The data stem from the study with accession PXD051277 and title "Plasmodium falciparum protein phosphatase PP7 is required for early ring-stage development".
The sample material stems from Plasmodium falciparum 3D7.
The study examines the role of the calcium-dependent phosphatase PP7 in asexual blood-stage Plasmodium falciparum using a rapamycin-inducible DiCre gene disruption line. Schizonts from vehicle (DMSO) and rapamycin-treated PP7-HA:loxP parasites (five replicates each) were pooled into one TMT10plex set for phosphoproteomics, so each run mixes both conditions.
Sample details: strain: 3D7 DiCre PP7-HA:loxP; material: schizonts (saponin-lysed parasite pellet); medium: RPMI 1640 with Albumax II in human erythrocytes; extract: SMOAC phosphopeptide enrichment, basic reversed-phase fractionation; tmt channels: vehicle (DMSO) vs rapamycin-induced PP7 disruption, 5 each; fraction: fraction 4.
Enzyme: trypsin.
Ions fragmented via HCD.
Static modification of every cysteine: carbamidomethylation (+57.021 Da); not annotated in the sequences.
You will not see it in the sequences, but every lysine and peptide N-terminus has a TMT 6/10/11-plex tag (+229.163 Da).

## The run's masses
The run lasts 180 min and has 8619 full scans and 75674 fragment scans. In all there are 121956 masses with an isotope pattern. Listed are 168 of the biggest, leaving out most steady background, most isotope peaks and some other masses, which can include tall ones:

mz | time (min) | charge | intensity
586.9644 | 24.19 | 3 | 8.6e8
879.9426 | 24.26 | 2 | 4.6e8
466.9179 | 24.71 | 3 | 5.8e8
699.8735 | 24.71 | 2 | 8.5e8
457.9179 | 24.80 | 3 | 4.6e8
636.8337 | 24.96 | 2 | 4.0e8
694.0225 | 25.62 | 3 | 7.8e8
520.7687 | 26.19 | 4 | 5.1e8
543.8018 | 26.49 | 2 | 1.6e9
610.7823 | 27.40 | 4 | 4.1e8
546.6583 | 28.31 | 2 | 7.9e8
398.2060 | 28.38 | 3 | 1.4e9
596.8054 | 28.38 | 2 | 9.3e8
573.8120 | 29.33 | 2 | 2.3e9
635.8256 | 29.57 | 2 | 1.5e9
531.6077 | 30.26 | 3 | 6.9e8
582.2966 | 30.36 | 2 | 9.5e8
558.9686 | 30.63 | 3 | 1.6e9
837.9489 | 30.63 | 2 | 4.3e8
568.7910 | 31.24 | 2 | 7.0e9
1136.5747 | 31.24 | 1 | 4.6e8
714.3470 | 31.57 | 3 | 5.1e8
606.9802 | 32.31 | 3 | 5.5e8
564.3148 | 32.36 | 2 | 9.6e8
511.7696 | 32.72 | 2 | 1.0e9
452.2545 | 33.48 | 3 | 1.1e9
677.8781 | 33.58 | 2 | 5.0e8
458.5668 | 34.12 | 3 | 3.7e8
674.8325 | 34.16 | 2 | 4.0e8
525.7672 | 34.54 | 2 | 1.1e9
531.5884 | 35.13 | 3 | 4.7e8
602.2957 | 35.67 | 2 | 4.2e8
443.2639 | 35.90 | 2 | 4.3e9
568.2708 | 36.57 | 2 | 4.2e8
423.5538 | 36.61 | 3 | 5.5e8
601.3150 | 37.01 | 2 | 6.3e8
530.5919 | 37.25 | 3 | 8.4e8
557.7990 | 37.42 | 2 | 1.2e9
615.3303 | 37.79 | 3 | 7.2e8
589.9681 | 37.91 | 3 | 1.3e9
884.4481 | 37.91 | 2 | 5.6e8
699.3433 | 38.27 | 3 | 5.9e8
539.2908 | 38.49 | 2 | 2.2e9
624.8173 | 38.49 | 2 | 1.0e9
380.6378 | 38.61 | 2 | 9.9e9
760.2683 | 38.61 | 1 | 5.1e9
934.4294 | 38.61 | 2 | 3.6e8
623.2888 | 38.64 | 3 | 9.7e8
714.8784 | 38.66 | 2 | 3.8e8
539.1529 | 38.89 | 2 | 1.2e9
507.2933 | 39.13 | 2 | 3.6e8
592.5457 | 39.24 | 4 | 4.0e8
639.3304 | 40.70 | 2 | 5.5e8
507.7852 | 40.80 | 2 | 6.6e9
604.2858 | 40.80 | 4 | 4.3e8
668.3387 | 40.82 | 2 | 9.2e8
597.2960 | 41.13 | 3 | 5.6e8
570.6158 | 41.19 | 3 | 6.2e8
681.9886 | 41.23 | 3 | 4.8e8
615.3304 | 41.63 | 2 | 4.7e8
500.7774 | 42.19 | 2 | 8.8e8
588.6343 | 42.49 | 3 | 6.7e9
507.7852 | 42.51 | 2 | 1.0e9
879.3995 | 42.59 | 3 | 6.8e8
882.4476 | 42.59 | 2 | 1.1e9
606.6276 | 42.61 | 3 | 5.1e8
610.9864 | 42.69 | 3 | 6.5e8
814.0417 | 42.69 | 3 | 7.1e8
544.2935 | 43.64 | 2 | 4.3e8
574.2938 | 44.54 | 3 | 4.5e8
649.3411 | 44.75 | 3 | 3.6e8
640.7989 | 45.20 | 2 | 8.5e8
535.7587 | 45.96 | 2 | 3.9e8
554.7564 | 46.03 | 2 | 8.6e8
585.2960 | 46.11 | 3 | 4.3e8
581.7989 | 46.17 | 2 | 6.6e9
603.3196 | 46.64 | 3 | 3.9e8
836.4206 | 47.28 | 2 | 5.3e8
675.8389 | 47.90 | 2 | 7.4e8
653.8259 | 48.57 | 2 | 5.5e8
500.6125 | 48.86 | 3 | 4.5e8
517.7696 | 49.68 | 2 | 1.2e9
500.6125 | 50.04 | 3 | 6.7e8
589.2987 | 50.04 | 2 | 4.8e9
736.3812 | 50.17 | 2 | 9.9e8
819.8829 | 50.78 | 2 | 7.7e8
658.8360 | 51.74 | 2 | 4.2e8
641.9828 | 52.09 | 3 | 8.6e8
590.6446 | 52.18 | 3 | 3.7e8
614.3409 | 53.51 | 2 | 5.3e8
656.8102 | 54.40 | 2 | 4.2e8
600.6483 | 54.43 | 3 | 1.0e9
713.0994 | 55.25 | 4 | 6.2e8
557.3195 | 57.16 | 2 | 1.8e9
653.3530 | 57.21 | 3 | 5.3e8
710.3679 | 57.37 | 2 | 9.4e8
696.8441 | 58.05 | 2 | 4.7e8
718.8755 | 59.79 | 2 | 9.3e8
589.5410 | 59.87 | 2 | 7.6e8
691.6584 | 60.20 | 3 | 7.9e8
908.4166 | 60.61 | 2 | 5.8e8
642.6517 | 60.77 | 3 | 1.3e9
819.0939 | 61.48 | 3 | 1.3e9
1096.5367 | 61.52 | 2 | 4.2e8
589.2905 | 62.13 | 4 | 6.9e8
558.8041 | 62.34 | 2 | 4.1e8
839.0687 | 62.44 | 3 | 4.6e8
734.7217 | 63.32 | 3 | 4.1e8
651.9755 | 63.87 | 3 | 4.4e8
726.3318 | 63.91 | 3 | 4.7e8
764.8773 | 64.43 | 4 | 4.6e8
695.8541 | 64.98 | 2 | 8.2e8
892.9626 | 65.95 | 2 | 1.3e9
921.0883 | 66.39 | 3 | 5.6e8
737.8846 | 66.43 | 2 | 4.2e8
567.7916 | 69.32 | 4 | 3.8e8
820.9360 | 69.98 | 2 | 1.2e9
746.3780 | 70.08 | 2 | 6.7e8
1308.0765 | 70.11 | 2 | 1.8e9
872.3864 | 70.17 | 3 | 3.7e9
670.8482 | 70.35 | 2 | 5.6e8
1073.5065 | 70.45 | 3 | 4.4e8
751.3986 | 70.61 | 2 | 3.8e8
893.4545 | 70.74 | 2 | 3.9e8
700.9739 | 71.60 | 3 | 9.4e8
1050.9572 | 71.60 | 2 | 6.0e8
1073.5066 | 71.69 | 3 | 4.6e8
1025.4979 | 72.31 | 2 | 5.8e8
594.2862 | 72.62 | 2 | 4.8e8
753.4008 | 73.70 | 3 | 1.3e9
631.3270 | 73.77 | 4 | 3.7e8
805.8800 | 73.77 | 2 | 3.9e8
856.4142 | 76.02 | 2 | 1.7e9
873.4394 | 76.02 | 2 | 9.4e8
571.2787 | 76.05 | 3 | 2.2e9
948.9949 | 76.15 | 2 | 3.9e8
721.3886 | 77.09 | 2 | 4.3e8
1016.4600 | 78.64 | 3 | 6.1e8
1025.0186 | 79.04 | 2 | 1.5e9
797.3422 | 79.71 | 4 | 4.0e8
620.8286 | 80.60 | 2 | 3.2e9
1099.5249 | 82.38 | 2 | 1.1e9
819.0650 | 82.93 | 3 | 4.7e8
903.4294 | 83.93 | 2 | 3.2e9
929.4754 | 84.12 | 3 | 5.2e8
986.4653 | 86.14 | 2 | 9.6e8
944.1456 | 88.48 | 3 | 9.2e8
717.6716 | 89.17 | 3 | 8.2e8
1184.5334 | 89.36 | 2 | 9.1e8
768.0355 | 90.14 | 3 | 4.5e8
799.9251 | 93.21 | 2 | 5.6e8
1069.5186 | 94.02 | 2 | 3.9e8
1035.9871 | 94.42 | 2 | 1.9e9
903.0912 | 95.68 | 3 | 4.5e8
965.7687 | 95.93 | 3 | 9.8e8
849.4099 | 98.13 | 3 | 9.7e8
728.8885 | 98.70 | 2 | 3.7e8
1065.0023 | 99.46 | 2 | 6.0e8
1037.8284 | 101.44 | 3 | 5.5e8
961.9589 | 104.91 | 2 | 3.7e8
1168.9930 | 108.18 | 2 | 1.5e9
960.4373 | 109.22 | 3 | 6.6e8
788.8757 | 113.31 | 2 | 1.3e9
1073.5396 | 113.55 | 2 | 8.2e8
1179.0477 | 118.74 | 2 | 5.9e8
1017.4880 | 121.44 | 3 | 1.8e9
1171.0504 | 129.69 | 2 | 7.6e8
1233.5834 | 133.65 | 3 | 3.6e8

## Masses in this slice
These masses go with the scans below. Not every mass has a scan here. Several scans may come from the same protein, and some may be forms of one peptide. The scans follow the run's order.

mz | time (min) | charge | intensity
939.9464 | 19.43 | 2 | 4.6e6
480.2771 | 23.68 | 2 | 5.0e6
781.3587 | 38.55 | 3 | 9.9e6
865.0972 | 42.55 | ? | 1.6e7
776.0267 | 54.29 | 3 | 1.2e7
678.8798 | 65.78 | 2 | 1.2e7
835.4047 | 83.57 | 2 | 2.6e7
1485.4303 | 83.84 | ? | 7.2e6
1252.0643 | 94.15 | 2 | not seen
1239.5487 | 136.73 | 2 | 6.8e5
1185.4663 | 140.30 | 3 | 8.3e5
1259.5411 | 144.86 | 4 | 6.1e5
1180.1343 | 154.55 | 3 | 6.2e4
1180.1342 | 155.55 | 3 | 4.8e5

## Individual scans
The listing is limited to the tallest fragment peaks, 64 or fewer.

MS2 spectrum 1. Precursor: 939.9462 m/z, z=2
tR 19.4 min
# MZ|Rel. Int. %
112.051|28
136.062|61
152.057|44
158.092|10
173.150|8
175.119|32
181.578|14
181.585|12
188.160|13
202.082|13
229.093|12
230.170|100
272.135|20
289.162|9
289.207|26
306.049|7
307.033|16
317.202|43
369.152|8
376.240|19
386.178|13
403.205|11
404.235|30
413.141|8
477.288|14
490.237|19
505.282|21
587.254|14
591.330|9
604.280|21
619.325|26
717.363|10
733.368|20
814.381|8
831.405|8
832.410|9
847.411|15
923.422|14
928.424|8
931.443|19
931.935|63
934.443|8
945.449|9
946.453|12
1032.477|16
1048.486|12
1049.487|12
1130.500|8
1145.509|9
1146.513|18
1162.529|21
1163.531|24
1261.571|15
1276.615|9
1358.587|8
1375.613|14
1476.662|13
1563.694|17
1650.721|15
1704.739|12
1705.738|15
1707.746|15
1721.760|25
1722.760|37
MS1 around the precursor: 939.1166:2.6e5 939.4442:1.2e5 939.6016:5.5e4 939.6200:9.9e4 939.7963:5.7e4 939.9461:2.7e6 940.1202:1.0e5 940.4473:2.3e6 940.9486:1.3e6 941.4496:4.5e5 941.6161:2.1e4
Matches:
* SSTNNNSNNINSNNR, probability 99%
Explained peaks:
mz,ion
175.119,y1
289.162,y2
403.205,y3
490.237,y4
604.280,y5
717.363,y6
831.405,y7
945.449,y8
1032.477,y9
317.202,b1
404.235,b2
505.282,b3
619.325,b4
733.368,b5
847.411,b6
934.443,b7
1048.486,b8
1162.529,b9
158.092,y1-17
272.135,y2-17
386.178,y3-17
587.254,y5-17
814.381,y7-17
928.424,y8-17
1145.509,b9-17
289.207,a1
376.240,a2
477.288,a3
591.330,a4
202.082,internal NS
229.093,internal NN
230.170,cleaved tag
1049.487,b8 13C
1163.531,b9 13C

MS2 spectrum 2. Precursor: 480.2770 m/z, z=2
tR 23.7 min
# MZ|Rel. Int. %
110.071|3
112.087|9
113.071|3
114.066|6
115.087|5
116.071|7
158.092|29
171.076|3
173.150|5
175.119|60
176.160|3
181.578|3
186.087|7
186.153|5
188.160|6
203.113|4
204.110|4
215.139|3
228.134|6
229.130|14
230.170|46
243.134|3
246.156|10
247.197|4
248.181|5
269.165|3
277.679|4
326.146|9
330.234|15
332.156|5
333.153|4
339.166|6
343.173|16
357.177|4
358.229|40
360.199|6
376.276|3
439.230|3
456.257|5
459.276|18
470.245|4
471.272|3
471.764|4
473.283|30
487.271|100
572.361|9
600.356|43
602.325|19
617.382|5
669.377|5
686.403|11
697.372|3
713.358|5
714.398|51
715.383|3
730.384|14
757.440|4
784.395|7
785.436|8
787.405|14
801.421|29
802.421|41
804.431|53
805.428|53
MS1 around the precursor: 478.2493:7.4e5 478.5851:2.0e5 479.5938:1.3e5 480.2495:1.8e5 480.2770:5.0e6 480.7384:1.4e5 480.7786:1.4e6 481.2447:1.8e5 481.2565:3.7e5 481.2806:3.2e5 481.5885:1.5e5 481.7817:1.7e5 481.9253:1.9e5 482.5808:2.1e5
Matches: unassigned

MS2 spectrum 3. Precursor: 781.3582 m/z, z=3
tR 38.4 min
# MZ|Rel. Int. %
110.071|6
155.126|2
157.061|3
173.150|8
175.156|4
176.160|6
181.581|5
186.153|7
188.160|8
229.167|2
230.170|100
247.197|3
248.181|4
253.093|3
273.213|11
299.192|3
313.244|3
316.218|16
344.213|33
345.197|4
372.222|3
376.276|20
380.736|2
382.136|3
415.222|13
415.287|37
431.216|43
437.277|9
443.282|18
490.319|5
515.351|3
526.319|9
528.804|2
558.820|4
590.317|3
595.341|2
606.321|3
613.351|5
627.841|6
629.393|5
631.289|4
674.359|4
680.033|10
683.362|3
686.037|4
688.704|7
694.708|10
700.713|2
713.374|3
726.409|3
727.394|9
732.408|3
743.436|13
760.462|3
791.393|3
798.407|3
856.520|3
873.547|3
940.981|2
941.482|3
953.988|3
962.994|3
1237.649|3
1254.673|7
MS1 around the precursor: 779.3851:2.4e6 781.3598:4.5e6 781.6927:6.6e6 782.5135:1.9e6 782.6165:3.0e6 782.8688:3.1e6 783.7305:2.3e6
Matches:
* NVM(+15.99)SNT(+79.97)S(+79.97)SNEINNRK, probability 30%
* NVM(+15.99)SNTS(+79.97)S(+79.97)NEINNRK, probability 30%
* NVM(+15.99)SNT(+79.97)SS(+79.97)NEINNRK, probability 25%
Explained peaks (first sequence):
mz,ion
376.276,y1
760.462,y4
380.736,y4(2+)
873.547,y5
437.277,y5(2+)
558.820,y7(2+)
344.213,b1
443.282,b2
590.317,b3
791.393,b5
515.351,y2-17
629.393,y3-17
743.436,y4-17
372.222,y4-17(2+)
856.520,y5-17
526.319,b3-64
613.351,b4-64
727.394,b5-64
316.218,a1
415.287,a2
230.170,cleaved tag

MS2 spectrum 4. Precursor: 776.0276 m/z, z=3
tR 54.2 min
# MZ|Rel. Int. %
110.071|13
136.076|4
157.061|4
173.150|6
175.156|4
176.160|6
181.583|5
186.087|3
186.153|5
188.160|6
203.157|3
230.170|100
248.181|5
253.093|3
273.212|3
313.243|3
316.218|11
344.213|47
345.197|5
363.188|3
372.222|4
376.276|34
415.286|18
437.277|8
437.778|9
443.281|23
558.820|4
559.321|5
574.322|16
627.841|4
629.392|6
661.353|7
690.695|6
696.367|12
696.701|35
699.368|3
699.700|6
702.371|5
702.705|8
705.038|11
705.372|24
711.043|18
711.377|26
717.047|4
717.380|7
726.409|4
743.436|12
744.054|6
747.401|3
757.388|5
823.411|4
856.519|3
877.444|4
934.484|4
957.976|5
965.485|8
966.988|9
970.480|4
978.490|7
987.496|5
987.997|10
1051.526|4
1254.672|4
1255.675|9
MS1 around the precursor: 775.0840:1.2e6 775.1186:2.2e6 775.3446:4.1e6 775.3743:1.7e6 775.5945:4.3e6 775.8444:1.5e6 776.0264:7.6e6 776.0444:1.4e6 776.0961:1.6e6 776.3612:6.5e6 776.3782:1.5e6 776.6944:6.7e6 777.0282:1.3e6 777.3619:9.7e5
Matches:
* NVMSNTS(+79.97)S(+79.97)NEINNRK, probability 35%
* NVMSNT(+79.97)S(+79.97)SNEINNRK, probability 30%
* NVMSNT(+79.97)SS(+79.97)NEINNRK, probability 20%
Explained peaks (first sequence):
mz,ion
376.276,y1
437.277,y5(2+)
558.820,y7(2+)
344.213,b1
443.281,b2
574.322,b3
661.353,b4
629.392,y3-17
743.436,y4-17
372.222,y4-17(2+)
856.519,y5-17
757.388,b5-18
316.218,a1
415.286,a2
230.170,cleaved tag
559.321,y7(2+) 13C

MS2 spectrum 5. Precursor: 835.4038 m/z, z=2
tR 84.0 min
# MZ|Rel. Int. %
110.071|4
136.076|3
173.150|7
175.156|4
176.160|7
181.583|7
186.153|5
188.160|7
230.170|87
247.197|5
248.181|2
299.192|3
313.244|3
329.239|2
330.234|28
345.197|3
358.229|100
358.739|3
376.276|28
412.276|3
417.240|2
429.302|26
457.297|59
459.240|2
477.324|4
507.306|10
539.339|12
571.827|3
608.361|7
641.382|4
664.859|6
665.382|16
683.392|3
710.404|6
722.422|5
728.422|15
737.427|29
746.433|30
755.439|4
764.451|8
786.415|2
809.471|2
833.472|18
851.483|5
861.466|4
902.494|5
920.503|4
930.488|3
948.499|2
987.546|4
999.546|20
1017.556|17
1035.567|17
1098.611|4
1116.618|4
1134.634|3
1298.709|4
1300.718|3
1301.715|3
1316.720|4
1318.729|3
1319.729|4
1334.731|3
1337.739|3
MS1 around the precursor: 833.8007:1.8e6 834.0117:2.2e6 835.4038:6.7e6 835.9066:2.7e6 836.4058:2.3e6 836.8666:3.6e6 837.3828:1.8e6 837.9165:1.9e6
Matches:
* QVPS(+79.97)SVGS(+79.97)YK, probability 55%
* QVPSS(+79.97)VGS(+79.97)YK, probability 45%
Explained peaks (first sequence):
mz,ion
376.276,y1
539.339,y2
358.229,b1
457.297,b2
608.361,y3-98
665.382,y4-98
764.451,y5-98
851.483,y6-98
710.404,b5-98
809.471,b6-98
330.234,a1
429.302,a2
786.415,p-98(2+)
136.076,imm Y
230.170,cleaved tag

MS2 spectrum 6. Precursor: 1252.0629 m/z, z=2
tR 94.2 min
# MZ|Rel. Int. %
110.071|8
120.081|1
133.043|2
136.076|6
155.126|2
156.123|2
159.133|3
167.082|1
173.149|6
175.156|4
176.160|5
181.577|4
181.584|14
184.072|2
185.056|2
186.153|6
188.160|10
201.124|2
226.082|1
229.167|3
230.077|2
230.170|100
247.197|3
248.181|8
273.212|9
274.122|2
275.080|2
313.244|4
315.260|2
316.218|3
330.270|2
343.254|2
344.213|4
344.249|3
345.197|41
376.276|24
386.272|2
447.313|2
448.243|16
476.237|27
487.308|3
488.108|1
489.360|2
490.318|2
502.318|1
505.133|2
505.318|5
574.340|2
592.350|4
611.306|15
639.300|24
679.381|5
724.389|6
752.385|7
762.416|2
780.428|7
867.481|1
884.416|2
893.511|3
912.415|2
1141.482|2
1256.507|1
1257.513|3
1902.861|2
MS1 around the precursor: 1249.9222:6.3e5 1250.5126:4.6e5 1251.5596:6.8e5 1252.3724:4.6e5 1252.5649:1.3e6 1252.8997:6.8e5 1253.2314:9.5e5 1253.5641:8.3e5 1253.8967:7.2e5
Matches:
* DMYICNDDS(+79.97)SVITSSEK as its M+1 isotope, probability 60%
* DMYICNDDSS(+79.97)VITSSEK as its M+1 isotope, probability 40%
Explained peaks (first sequence):
mz,ion
376.276,y1
505.318,y2
592.350,y3
679.381,y4
780.428,y5
893.511,y6
345.197,b1
476.237,b2
639.300,b3
752.385,b4
912.415,b5
1141.482,b7
1256.507,b8
487.308,y2-18
574.340,y3-18
762.416,y5-18
448.243,a2
611.306,a3
724.389,a4
884.416,a5
230.077,internal ND
274.122,internal IC
275.080,internal CN
505.133,internal CNDD
133.043,imm C(cam)
136.076,imm Y
230.170,cleaved tag
1257.513,b8 13C

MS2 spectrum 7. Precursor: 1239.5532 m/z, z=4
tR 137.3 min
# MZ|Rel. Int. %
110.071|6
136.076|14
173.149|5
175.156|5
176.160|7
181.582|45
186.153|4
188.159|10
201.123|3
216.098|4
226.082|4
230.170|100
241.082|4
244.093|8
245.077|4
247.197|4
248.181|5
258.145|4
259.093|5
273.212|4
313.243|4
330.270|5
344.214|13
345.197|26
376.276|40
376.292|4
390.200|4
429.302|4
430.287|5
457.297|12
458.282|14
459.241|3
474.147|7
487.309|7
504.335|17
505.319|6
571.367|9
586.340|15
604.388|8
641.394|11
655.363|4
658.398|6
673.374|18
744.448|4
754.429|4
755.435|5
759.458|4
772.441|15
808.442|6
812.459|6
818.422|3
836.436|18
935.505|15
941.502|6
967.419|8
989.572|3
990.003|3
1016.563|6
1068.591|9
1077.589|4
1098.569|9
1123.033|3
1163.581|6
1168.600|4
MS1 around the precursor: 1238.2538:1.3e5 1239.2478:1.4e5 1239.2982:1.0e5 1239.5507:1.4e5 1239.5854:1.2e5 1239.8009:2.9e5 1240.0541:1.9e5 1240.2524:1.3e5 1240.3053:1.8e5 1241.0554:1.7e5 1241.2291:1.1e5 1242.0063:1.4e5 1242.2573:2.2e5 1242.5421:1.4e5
Matches:
* NLESYVYS(+79.97)S(+79.97)SDKEAVS(+79.97)IINEDDIIDEEEEEGNHQK, probability 20%
* NLESYVYS(+79.97)S(+79.97)S(+79.97)DKEAVSIINEDDIIDEEEEEGNHQK, probability 20%
* NLESYVYS(+79.97)SS(+79.97)DKEAVS(+79.97)IINEDDIIDEEEEEGNHQK, probability 20%
* NLESYVYSS(+79.97)S(+79.97)DKEAVS(+79.97)IINEDDIIDEEEEEGNHQK, probability 15%
Explained peaks (first sequence):
mz,ion
376.276,y1
504.335,y2
641.394,y3
755.435,y4
812.459,y5
941.502,y6
344.214,b1
457.297,b2
586.340,b3
673.374,b4
836.436,b5
935.505,b6
1098.569,b7
487.309,y2-17
655.363,b4-18
818.422,b5-18
429.302,a2
808.442,a5
474.147,internal NEDD
110.071,imm H
136.076,imm Y
230.170,cleaved tag

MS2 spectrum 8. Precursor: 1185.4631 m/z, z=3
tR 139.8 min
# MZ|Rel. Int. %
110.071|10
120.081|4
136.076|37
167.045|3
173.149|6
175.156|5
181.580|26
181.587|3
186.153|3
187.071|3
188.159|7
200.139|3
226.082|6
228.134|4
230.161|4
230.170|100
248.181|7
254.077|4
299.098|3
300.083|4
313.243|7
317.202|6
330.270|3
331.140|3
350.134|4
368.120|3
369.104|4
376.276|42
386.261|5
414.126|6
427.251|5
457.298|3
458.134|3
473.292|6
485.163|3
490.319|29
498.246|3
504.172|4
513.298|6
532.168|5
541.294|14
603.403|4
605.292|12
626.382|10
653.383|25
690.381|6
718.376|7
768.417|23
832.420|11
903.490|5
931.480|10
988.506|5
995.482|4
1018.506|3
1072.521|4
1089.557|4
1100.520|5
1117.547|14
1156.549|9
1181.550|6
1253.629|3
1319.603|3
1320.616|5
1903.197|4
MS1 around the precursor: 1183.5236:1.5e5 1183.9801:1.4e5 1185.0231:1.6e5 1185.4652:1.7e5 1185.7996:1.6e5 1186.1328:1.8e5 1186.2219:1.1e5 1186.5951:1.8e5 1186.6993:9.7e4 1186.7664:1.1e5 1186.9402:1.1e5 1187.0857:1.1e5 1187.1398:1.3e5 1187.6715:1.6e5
Matches:
* M(+15.99)NNINYGEY(+79.97)LNSDDAY(+79.97)S(+79.97)SSYDYNK, probability 10%
* M(+15.99)NNINYGEY(+79.97)LNSDDAY(+79.97)SS(+79.97)SYDYNK, probability 10%
* M(+15.99)NNINYGEY(+79.97)LNSDDAYS(+79.97)S(+79.97)SYDYNK, probability 10%
* M(+15.99)NNINYGEYLNS(+79.97)DDAY(+79.97)S(+79.97)SSYDYNK, probability 10%
Explained peaks (first sequence):
mz,ion
376.276,y1
490.319,y2
653.383,y3
768.417,y4
931.480,y5
1018.506,y6
605.292,b3
718.376,b4
832.420,b5
995.482,b6
1181.550,b8
473.292,y2-17
427.251,b2-64
541.294,b3-64
988.506,b7-64
1117.547,b8-64
690.381,a4
350.134,internal YGE
136.076,imm Y
230.170,cleaved tag

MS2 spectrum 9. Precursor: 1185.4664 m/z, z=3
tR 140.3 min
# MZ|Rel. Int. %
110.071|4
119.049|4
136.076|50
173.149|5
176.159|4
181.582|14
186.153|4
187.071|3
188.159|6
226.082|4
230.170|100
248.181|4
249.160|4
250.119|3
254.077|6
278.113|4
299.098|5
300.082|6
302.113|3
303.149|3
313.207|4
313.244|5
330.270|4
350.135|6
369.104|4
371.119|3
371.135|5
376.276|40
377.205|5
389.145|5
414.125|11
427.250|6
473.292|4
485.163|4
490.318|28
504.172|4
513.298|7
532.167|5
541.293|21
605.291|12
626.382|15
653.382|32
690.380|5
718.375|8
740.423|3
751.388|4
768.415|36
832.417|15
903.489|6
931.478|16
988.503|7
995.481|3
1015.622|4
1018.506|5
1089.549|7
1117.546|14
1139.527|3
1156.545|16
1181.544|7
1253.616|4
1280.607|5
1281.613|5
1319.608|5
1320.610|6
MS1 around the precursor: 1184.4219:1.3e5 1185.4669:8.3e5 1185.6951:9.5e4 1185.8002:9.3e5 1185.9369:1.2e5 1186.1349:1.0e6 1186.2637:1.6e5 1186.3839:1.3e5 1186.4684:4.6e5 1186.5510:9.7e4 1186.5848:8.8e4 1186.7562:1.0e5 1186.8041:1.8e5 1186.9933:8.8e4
Matches:
* M(+15.99)NNINYGEY(+79.97)LNSDDAY(+79.97)S(+79.97)SSYDYNK, probability 10%
* M(+15.99)NNINYGEY(+79.97)LNSDDAY(+79.97)SS(+79.97)SYDYNK, probability 10%
* M(+15.99)NNINYGEY(+79.97)LNSDDAYS(+79.97)S(+79.97)SYDYNK, probability 10%
* M(+15.99)NNINYGEY(+79.97)LNS(+79.97)DDAYS(+79.97)SSYDYNK, probability 10%
Explained peaks (first sequence):
mz,ion
376.276,y1
490.318,y2
653.382,y3
768.415,y4
931.478,y5
1018.506,y6
377.205,b1
605.291,b3
718.375,b4
832.417,b5
995.481,b6
1181.544,b8
473.292,y2-17
751.388,y4-17
427.250,b2-64
541.293,b3-64
988.503,b7-64
1117.546,b8-64
690.380,a4
187.071,internal GE
250.119,internal NY-28
278.113,internal NY
350.135,internal YGE
136.076,imm Y
230.170,cleaved tag

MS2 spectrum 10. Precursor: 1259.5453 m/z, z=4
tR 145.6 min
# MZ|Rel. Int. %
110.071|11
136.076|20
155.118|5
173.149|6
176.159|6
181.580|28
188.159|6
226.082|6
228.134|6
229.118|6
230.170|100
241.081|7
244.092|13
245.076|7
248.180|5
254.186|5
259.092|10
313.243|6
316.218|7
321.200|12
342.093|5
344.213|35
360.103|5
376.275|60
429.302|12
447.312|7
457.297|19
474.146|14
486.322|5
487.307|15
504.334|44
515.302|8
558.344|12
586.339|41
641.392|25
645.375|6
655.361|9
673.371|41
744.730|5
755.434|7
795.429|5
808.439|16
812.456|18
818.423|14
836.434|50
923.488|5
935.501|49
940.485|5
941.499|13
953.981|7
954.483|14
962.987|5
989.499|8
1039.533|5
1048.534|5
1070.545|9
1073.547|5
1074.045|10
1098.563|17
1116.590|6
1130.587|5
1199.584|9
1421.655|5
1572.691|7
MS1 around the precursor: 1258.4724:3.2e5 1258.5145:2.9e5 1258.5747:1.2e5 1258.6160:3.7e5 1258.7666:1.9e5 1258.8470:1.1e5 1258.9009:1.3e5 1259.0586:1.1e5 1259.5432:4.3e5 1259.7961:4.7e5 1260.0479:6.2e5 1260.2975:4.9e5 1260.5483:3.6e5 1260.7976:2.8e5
Matches:
* NLESYVYS(+79.97)S(+79.97)S(+79.97)DKEAVS(+79.97)IINEDDIIDEEEEEGNHQK, probability 65%
Explained peaks:
mz,ion
376.275,y1
504.334,y2
641.392,y3
321.200,y3(2+)
755.434,y4
812.456,y5
941.499,y6
1070.545,y7
1199.584,y8
1572.691,y11
344.213,b1
457.297,b2
586.339,b3
673.371,b4
836.434,b5
935.501,b6
1098.563,b7
486.322,y2-18
487.307,y2-17
795.429,y5-17
923.488,y6-18
655.361,b4-18
818.423,b5-18
316.218,a1
429.302,a2
558.344,a3
645.375,a4
808.439,a5
226.082,internal NE-18
228.134,internal IN
229.118,internal DI
241.081,internal EE-18
244.092,internal NE
245.076,internal ED
259.092,internal EE
342.093,internal EDD-18
360.103,internal EDD
474.146,internal NEDD
110.071,imm H
136.076,imm Y
230.170,cleaved tag

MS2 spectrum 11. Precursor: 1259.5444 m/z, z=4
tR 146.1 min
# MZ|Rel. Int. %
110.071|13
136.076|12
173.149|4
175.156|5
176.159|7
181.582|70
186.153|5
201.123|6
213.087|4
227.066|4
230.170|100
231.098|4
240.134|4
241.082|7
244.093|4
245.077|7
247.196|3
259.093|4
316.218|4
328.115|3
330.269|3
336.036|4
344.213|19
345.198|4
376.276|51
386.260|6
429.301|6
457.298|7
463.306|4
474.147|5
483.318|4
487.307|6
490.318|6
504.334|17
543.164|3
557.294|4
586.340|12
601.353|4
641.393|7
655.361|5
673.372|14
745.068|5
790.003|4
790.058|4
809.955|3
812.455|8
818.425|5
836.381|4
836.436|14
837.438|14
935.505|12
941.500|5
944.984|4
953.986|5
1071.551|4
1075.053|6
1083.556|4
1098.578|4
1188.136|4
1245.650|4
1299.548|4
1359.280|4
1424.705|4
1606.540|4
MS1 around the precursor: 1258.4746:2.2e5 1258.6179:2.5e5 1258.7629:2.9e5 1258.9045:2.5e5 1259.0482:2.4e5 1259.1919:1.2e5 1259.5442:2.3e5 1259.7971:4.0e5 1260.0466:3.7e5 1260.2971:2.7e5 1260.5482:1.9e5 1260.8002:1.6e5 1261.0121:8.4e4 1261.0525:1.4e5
Matches:
* NLESYVYS(+79.97)S(+79.97)S(+79.97)DKEAVS(+79.97)IINEDDIIDEEEEEGNHQK, probability 55%
* NLESYVY(+79.97)S(+79.97)SS(+79.97)DKEAVS(+79.97)IINEDDIIDEEEEEGNHQK, probability 5%
* NLESYVY(+79.97)S(+79.97)S(+79.97)SDKEAVS(+79.97)IINEDDIIDEEEEEGNHQK, probability 5%
* NLESYVY(+79.97)S(+79.97)S(+79.97)S(+79.97)DKEAVSIINEDDIIDEEEEEGNHQK, probability 5%
Explained peaks (first sequence):
mz,ion
376.276,y1
504.334,y2
641.393,y3
812.455,y5
941.500,y6
344.213,b1
457.298,b2
586.340,b3
673.372,b4
836.436,b5
935.505,b6
487.307,y2-17
655.361,b4-18
818.425,b5-18
316.218,a1
429.301,a2
474.147,internal NEDD
110.071,imm H
136.076,imm Y
230.170,cleaved tag
837.438,b5 13C

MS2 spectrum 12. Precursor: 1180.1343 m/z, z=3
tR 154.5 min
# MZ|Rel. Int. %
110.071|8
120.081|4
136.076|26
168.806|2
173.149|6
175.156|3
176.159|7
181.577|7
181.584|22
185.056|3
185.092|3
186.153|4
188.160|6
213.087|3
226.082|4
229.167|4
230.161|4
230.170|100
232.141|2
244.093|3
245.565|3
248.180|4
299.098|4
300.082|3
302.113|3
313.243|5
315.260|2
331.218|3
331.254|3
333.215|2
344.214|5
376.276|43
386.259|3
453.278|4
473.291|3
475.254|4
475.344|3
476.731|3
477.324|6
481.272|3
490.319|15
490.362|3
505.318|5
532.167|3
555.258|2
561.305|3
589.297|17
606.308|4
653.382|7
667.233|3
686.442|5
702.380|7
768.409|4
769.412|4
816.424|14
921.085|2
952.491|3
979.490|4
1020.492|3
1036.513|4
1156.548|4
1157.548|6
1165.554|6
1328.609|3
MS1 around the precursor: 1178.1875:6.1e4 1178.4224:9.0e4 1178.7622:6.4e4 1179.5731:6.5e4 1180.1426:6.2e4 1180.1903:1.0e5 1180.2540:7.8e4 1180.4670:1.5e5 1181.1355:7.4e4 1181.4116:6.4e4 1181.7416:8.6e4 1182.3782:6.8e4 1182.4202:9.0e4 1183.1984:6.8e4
Matches:
* MNNINYGEYLNSDDAYS(+79.97)S(+79.97)S(+79.97)YDYNK, probability 10%
* MNNINYGEYLNSDDAY(+79.97)S(+79.97)S(+79.97)SYDYNK, probability 5%
* MNNINYGEYLNSDDAY(+79.97)SS(+79.97)S(+79.97)YDYNK, probability 5%
* MNNINYGEYLNSDDAY(+79.97)S(+79.97)SS(+79.97)YDYNK, probability 5%
Explained peaks (first sequence):
mz,ion
376.276,y1
490.319,y2
653.382,y3
768.409,y4
475.254,b2
589.297,b3
702.380,b4
816.424,b5
979.490,b6
1036.513,b7
1165.554,b8
1328.609,b9
473.291,y2-17
333.215,a1
561.305,a3
136.076,imm Y
230.170,cleaved tag

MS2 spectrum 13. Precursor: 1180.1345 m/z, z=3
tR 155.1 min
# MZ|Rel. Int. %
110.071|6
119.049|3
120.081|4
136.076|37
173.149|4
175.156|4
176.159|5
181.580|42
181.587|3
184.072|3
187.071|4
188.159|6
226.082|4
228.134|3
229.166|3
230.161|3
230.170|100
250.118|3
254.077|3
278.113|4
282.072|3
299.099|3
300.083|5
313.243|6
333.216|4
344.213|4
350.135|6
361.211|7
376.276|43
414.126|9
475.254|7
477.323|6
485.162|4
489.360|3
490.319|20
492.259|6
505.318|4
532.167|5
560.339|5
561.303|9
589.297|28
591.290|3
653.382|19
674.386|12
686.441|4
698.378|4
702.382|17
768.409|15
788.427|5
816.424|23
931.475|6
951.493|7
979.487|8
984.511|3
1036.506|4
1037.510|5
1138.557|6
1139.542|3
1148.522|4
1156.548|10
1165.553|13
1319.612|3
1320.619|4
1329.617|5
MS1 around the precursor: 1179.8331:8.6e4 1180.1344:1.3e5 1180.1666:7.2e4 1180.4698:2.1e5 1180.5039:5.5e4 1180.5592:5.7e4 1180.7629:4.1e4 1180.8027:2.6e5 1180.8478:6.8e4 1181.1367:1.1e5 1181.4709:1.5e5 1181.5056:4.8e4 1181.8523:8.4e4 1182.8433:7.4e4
Matches:
* MNNINYGEYLNSDDAY(+79.97)S(+79.97)S(+79.97)SYDYNK, probability 10%
* MNNINYGEYLNSDDAYS(+79.97)S(+79.97)S(+79.97)YDYNK, probability 10%
* MNNINYGEYLNSDDAY(+79.97)S(+79.97)SS(+79.97)YDYNK, probability 5%
* MNNINYGEYLNSDDAY(+79.97)SS(+79.97)S(+79.97)YDYNK, probability 5%
Explained peaks (first sequence):
mz,ion
376.276,y1
490.319,y2
653.382,y3
768.409,y4
931.475,y5
361.211,b1
475.254,b2
589.297,b3
702.382,b4
816.424,b5
979.487,b6
1036.506,b7
1165.553,b8
1148.522,b8-17
333.216,a1
561.303,a3
674.386,a4
788.427,a5
951.493,a6
187.071,internal GE
228.134,internal NI
250.118,internal NY-28
278.113,internal NY
350.135,internal YGE
136.076,imm Y
230.170,cleaved tag

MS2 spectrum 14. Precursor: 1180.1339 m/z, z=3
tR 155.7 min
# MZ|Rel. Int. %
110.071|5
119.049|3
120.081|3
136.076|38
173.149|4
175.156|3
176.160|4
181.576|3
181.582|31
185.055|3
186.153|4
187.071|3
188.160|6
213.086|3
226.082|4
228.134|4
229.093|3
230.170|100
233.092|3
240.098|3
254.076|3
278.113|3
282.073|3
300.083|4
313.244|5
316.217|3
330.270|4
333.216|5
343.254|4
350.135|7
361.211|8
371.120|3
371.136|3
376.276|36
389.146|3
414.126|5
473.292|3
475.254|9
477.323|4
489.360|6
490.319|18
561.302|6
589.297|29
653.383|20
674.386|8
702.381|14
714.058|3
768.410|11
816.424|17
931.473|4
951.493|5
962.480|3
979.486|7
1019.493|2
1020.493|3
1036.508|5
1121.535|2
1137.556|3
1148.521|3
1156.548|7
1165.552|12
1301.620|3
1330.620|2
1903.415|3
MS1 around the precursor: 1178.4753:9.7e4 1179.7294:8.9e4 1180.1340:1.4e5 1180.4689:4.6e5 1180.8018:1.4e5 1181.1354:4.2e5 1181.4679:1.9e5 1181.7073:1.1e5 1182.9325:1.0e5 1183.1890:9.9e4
Matches:
* MNNINYGEYLNSDDAY(+79.97)S(+79.97)S(+79.97)SYDYNK, probability 10%
* MNNINYGEYLNSDDAYS(+79.97)S(+79.97)S(+79.97)YDYNK, probability 10%
* MNNINYGEYLNSDDAY(+79.97)S(+79.97)SS(+79.97)YDYNK, probability 10%
* MNNINYGEYLNS(+79.97)DDAYS(+79.97)S(+79.97)SYDYNK, probability 5%
Explained peaks (first sequence):
mz,ion
376.276,y1
490.319,y2
653.383,y3
768.410,y4
931.473,y5
361.211,b1
475.254,b2
589.297,b3
702.381,b4
816.424,b5
979.486,b6
1036.508,b7
1165.552,b8
473.292,y2-17
1148.521,b8-17
333.216,a1
561.302,a3
674.386,a4
951.493,a6
1137.556,a8
187.071,internal GE
228.134,internal NI
229.093,internal NN
278.113,internal NY
350.135,internal YGE
136.076,imm Y
230.170,cleaved tag

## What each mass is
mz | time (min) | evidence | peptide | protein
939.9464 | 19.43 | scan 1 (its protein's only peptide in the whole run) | SSTNNNSNNINSNNR | Derlin (O97275) (rests on one peptide)
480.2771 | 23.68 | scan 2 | unknown | -
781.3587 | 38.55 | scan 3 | NVM(+15.99)SNT(+79.97)S(+79.97)SNEINNRK (site uncertain) | Uncharacterized protein (Q8IHU2)
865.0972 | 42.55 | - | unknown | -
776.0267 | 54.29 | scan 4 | NVMSNTS(+79.97)S(+79.97)NEINNRK (site uncertain) | Uncharacterized protein (Q8IHU2)
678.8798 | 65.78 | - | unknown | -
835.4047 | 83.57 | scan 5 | QVPS(+79.97)SVGS(+79.97)YK (site uncertain) | Uncharacterized protein (Q8IHU2)
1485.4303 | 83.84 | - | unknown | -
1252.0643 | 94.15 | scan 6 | DMYICNDDS(+79.97)SVITSSEK as its M+1 isotope (site uncertain) | Uncharacterized protein (Q8IHU2)
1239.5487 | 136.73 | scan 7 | NLESYVYS(+79.97)S(+79.97)SDKEAVS(+79.97)IINEDDIIDEEEEEGNHQK (only a guess) | Uncharacterized protein (Q8IHU2), if the peptide is right
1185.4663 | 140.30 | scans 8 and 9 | M(+15.99)NNINYGEY(+79.97)LNSDDAY(+79.97)S(+79.97)SSYDYNK (only a guess) | Uncharacterized protein (Q8IHU2), if the peptide is right
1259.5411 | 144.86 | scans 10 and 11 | NLESYVYS(+79.97)S(+79.97)S(+79.97)DKEAVS(+79.97)IINEDDIIDEEEEEGNHQK (uncertain) | Uncharacterized protein (Q8IHU2), if the peptide is right
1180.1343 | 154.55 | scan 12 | MNNINYGEYLNSDDAYS(+79.97)S(+79.97)S(+79.97)YDYNK (only a guess) | Uncharacterized protein (Q8IHU2), if the peptide is right
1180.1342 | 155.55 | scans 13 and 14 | MNNINYGEYLNSDDAY(+79.97)S(+79.97)S(+79.97)SYDYNK (only a guess) | Uncharacterized protein (Q8IHU2), if the peptide is right

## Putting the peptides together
- Scans 3, 4, 5 and 6: 3 peptides of Uncharacterized protein (PF3D7_1142300, Q8IHU2). These scans cover residues 992-1008, 1101-1110 and 1570-1584 of its 1828 residues. Scans 7, 8, 9, 10, 11, 12, 13 and 14 may belong here too.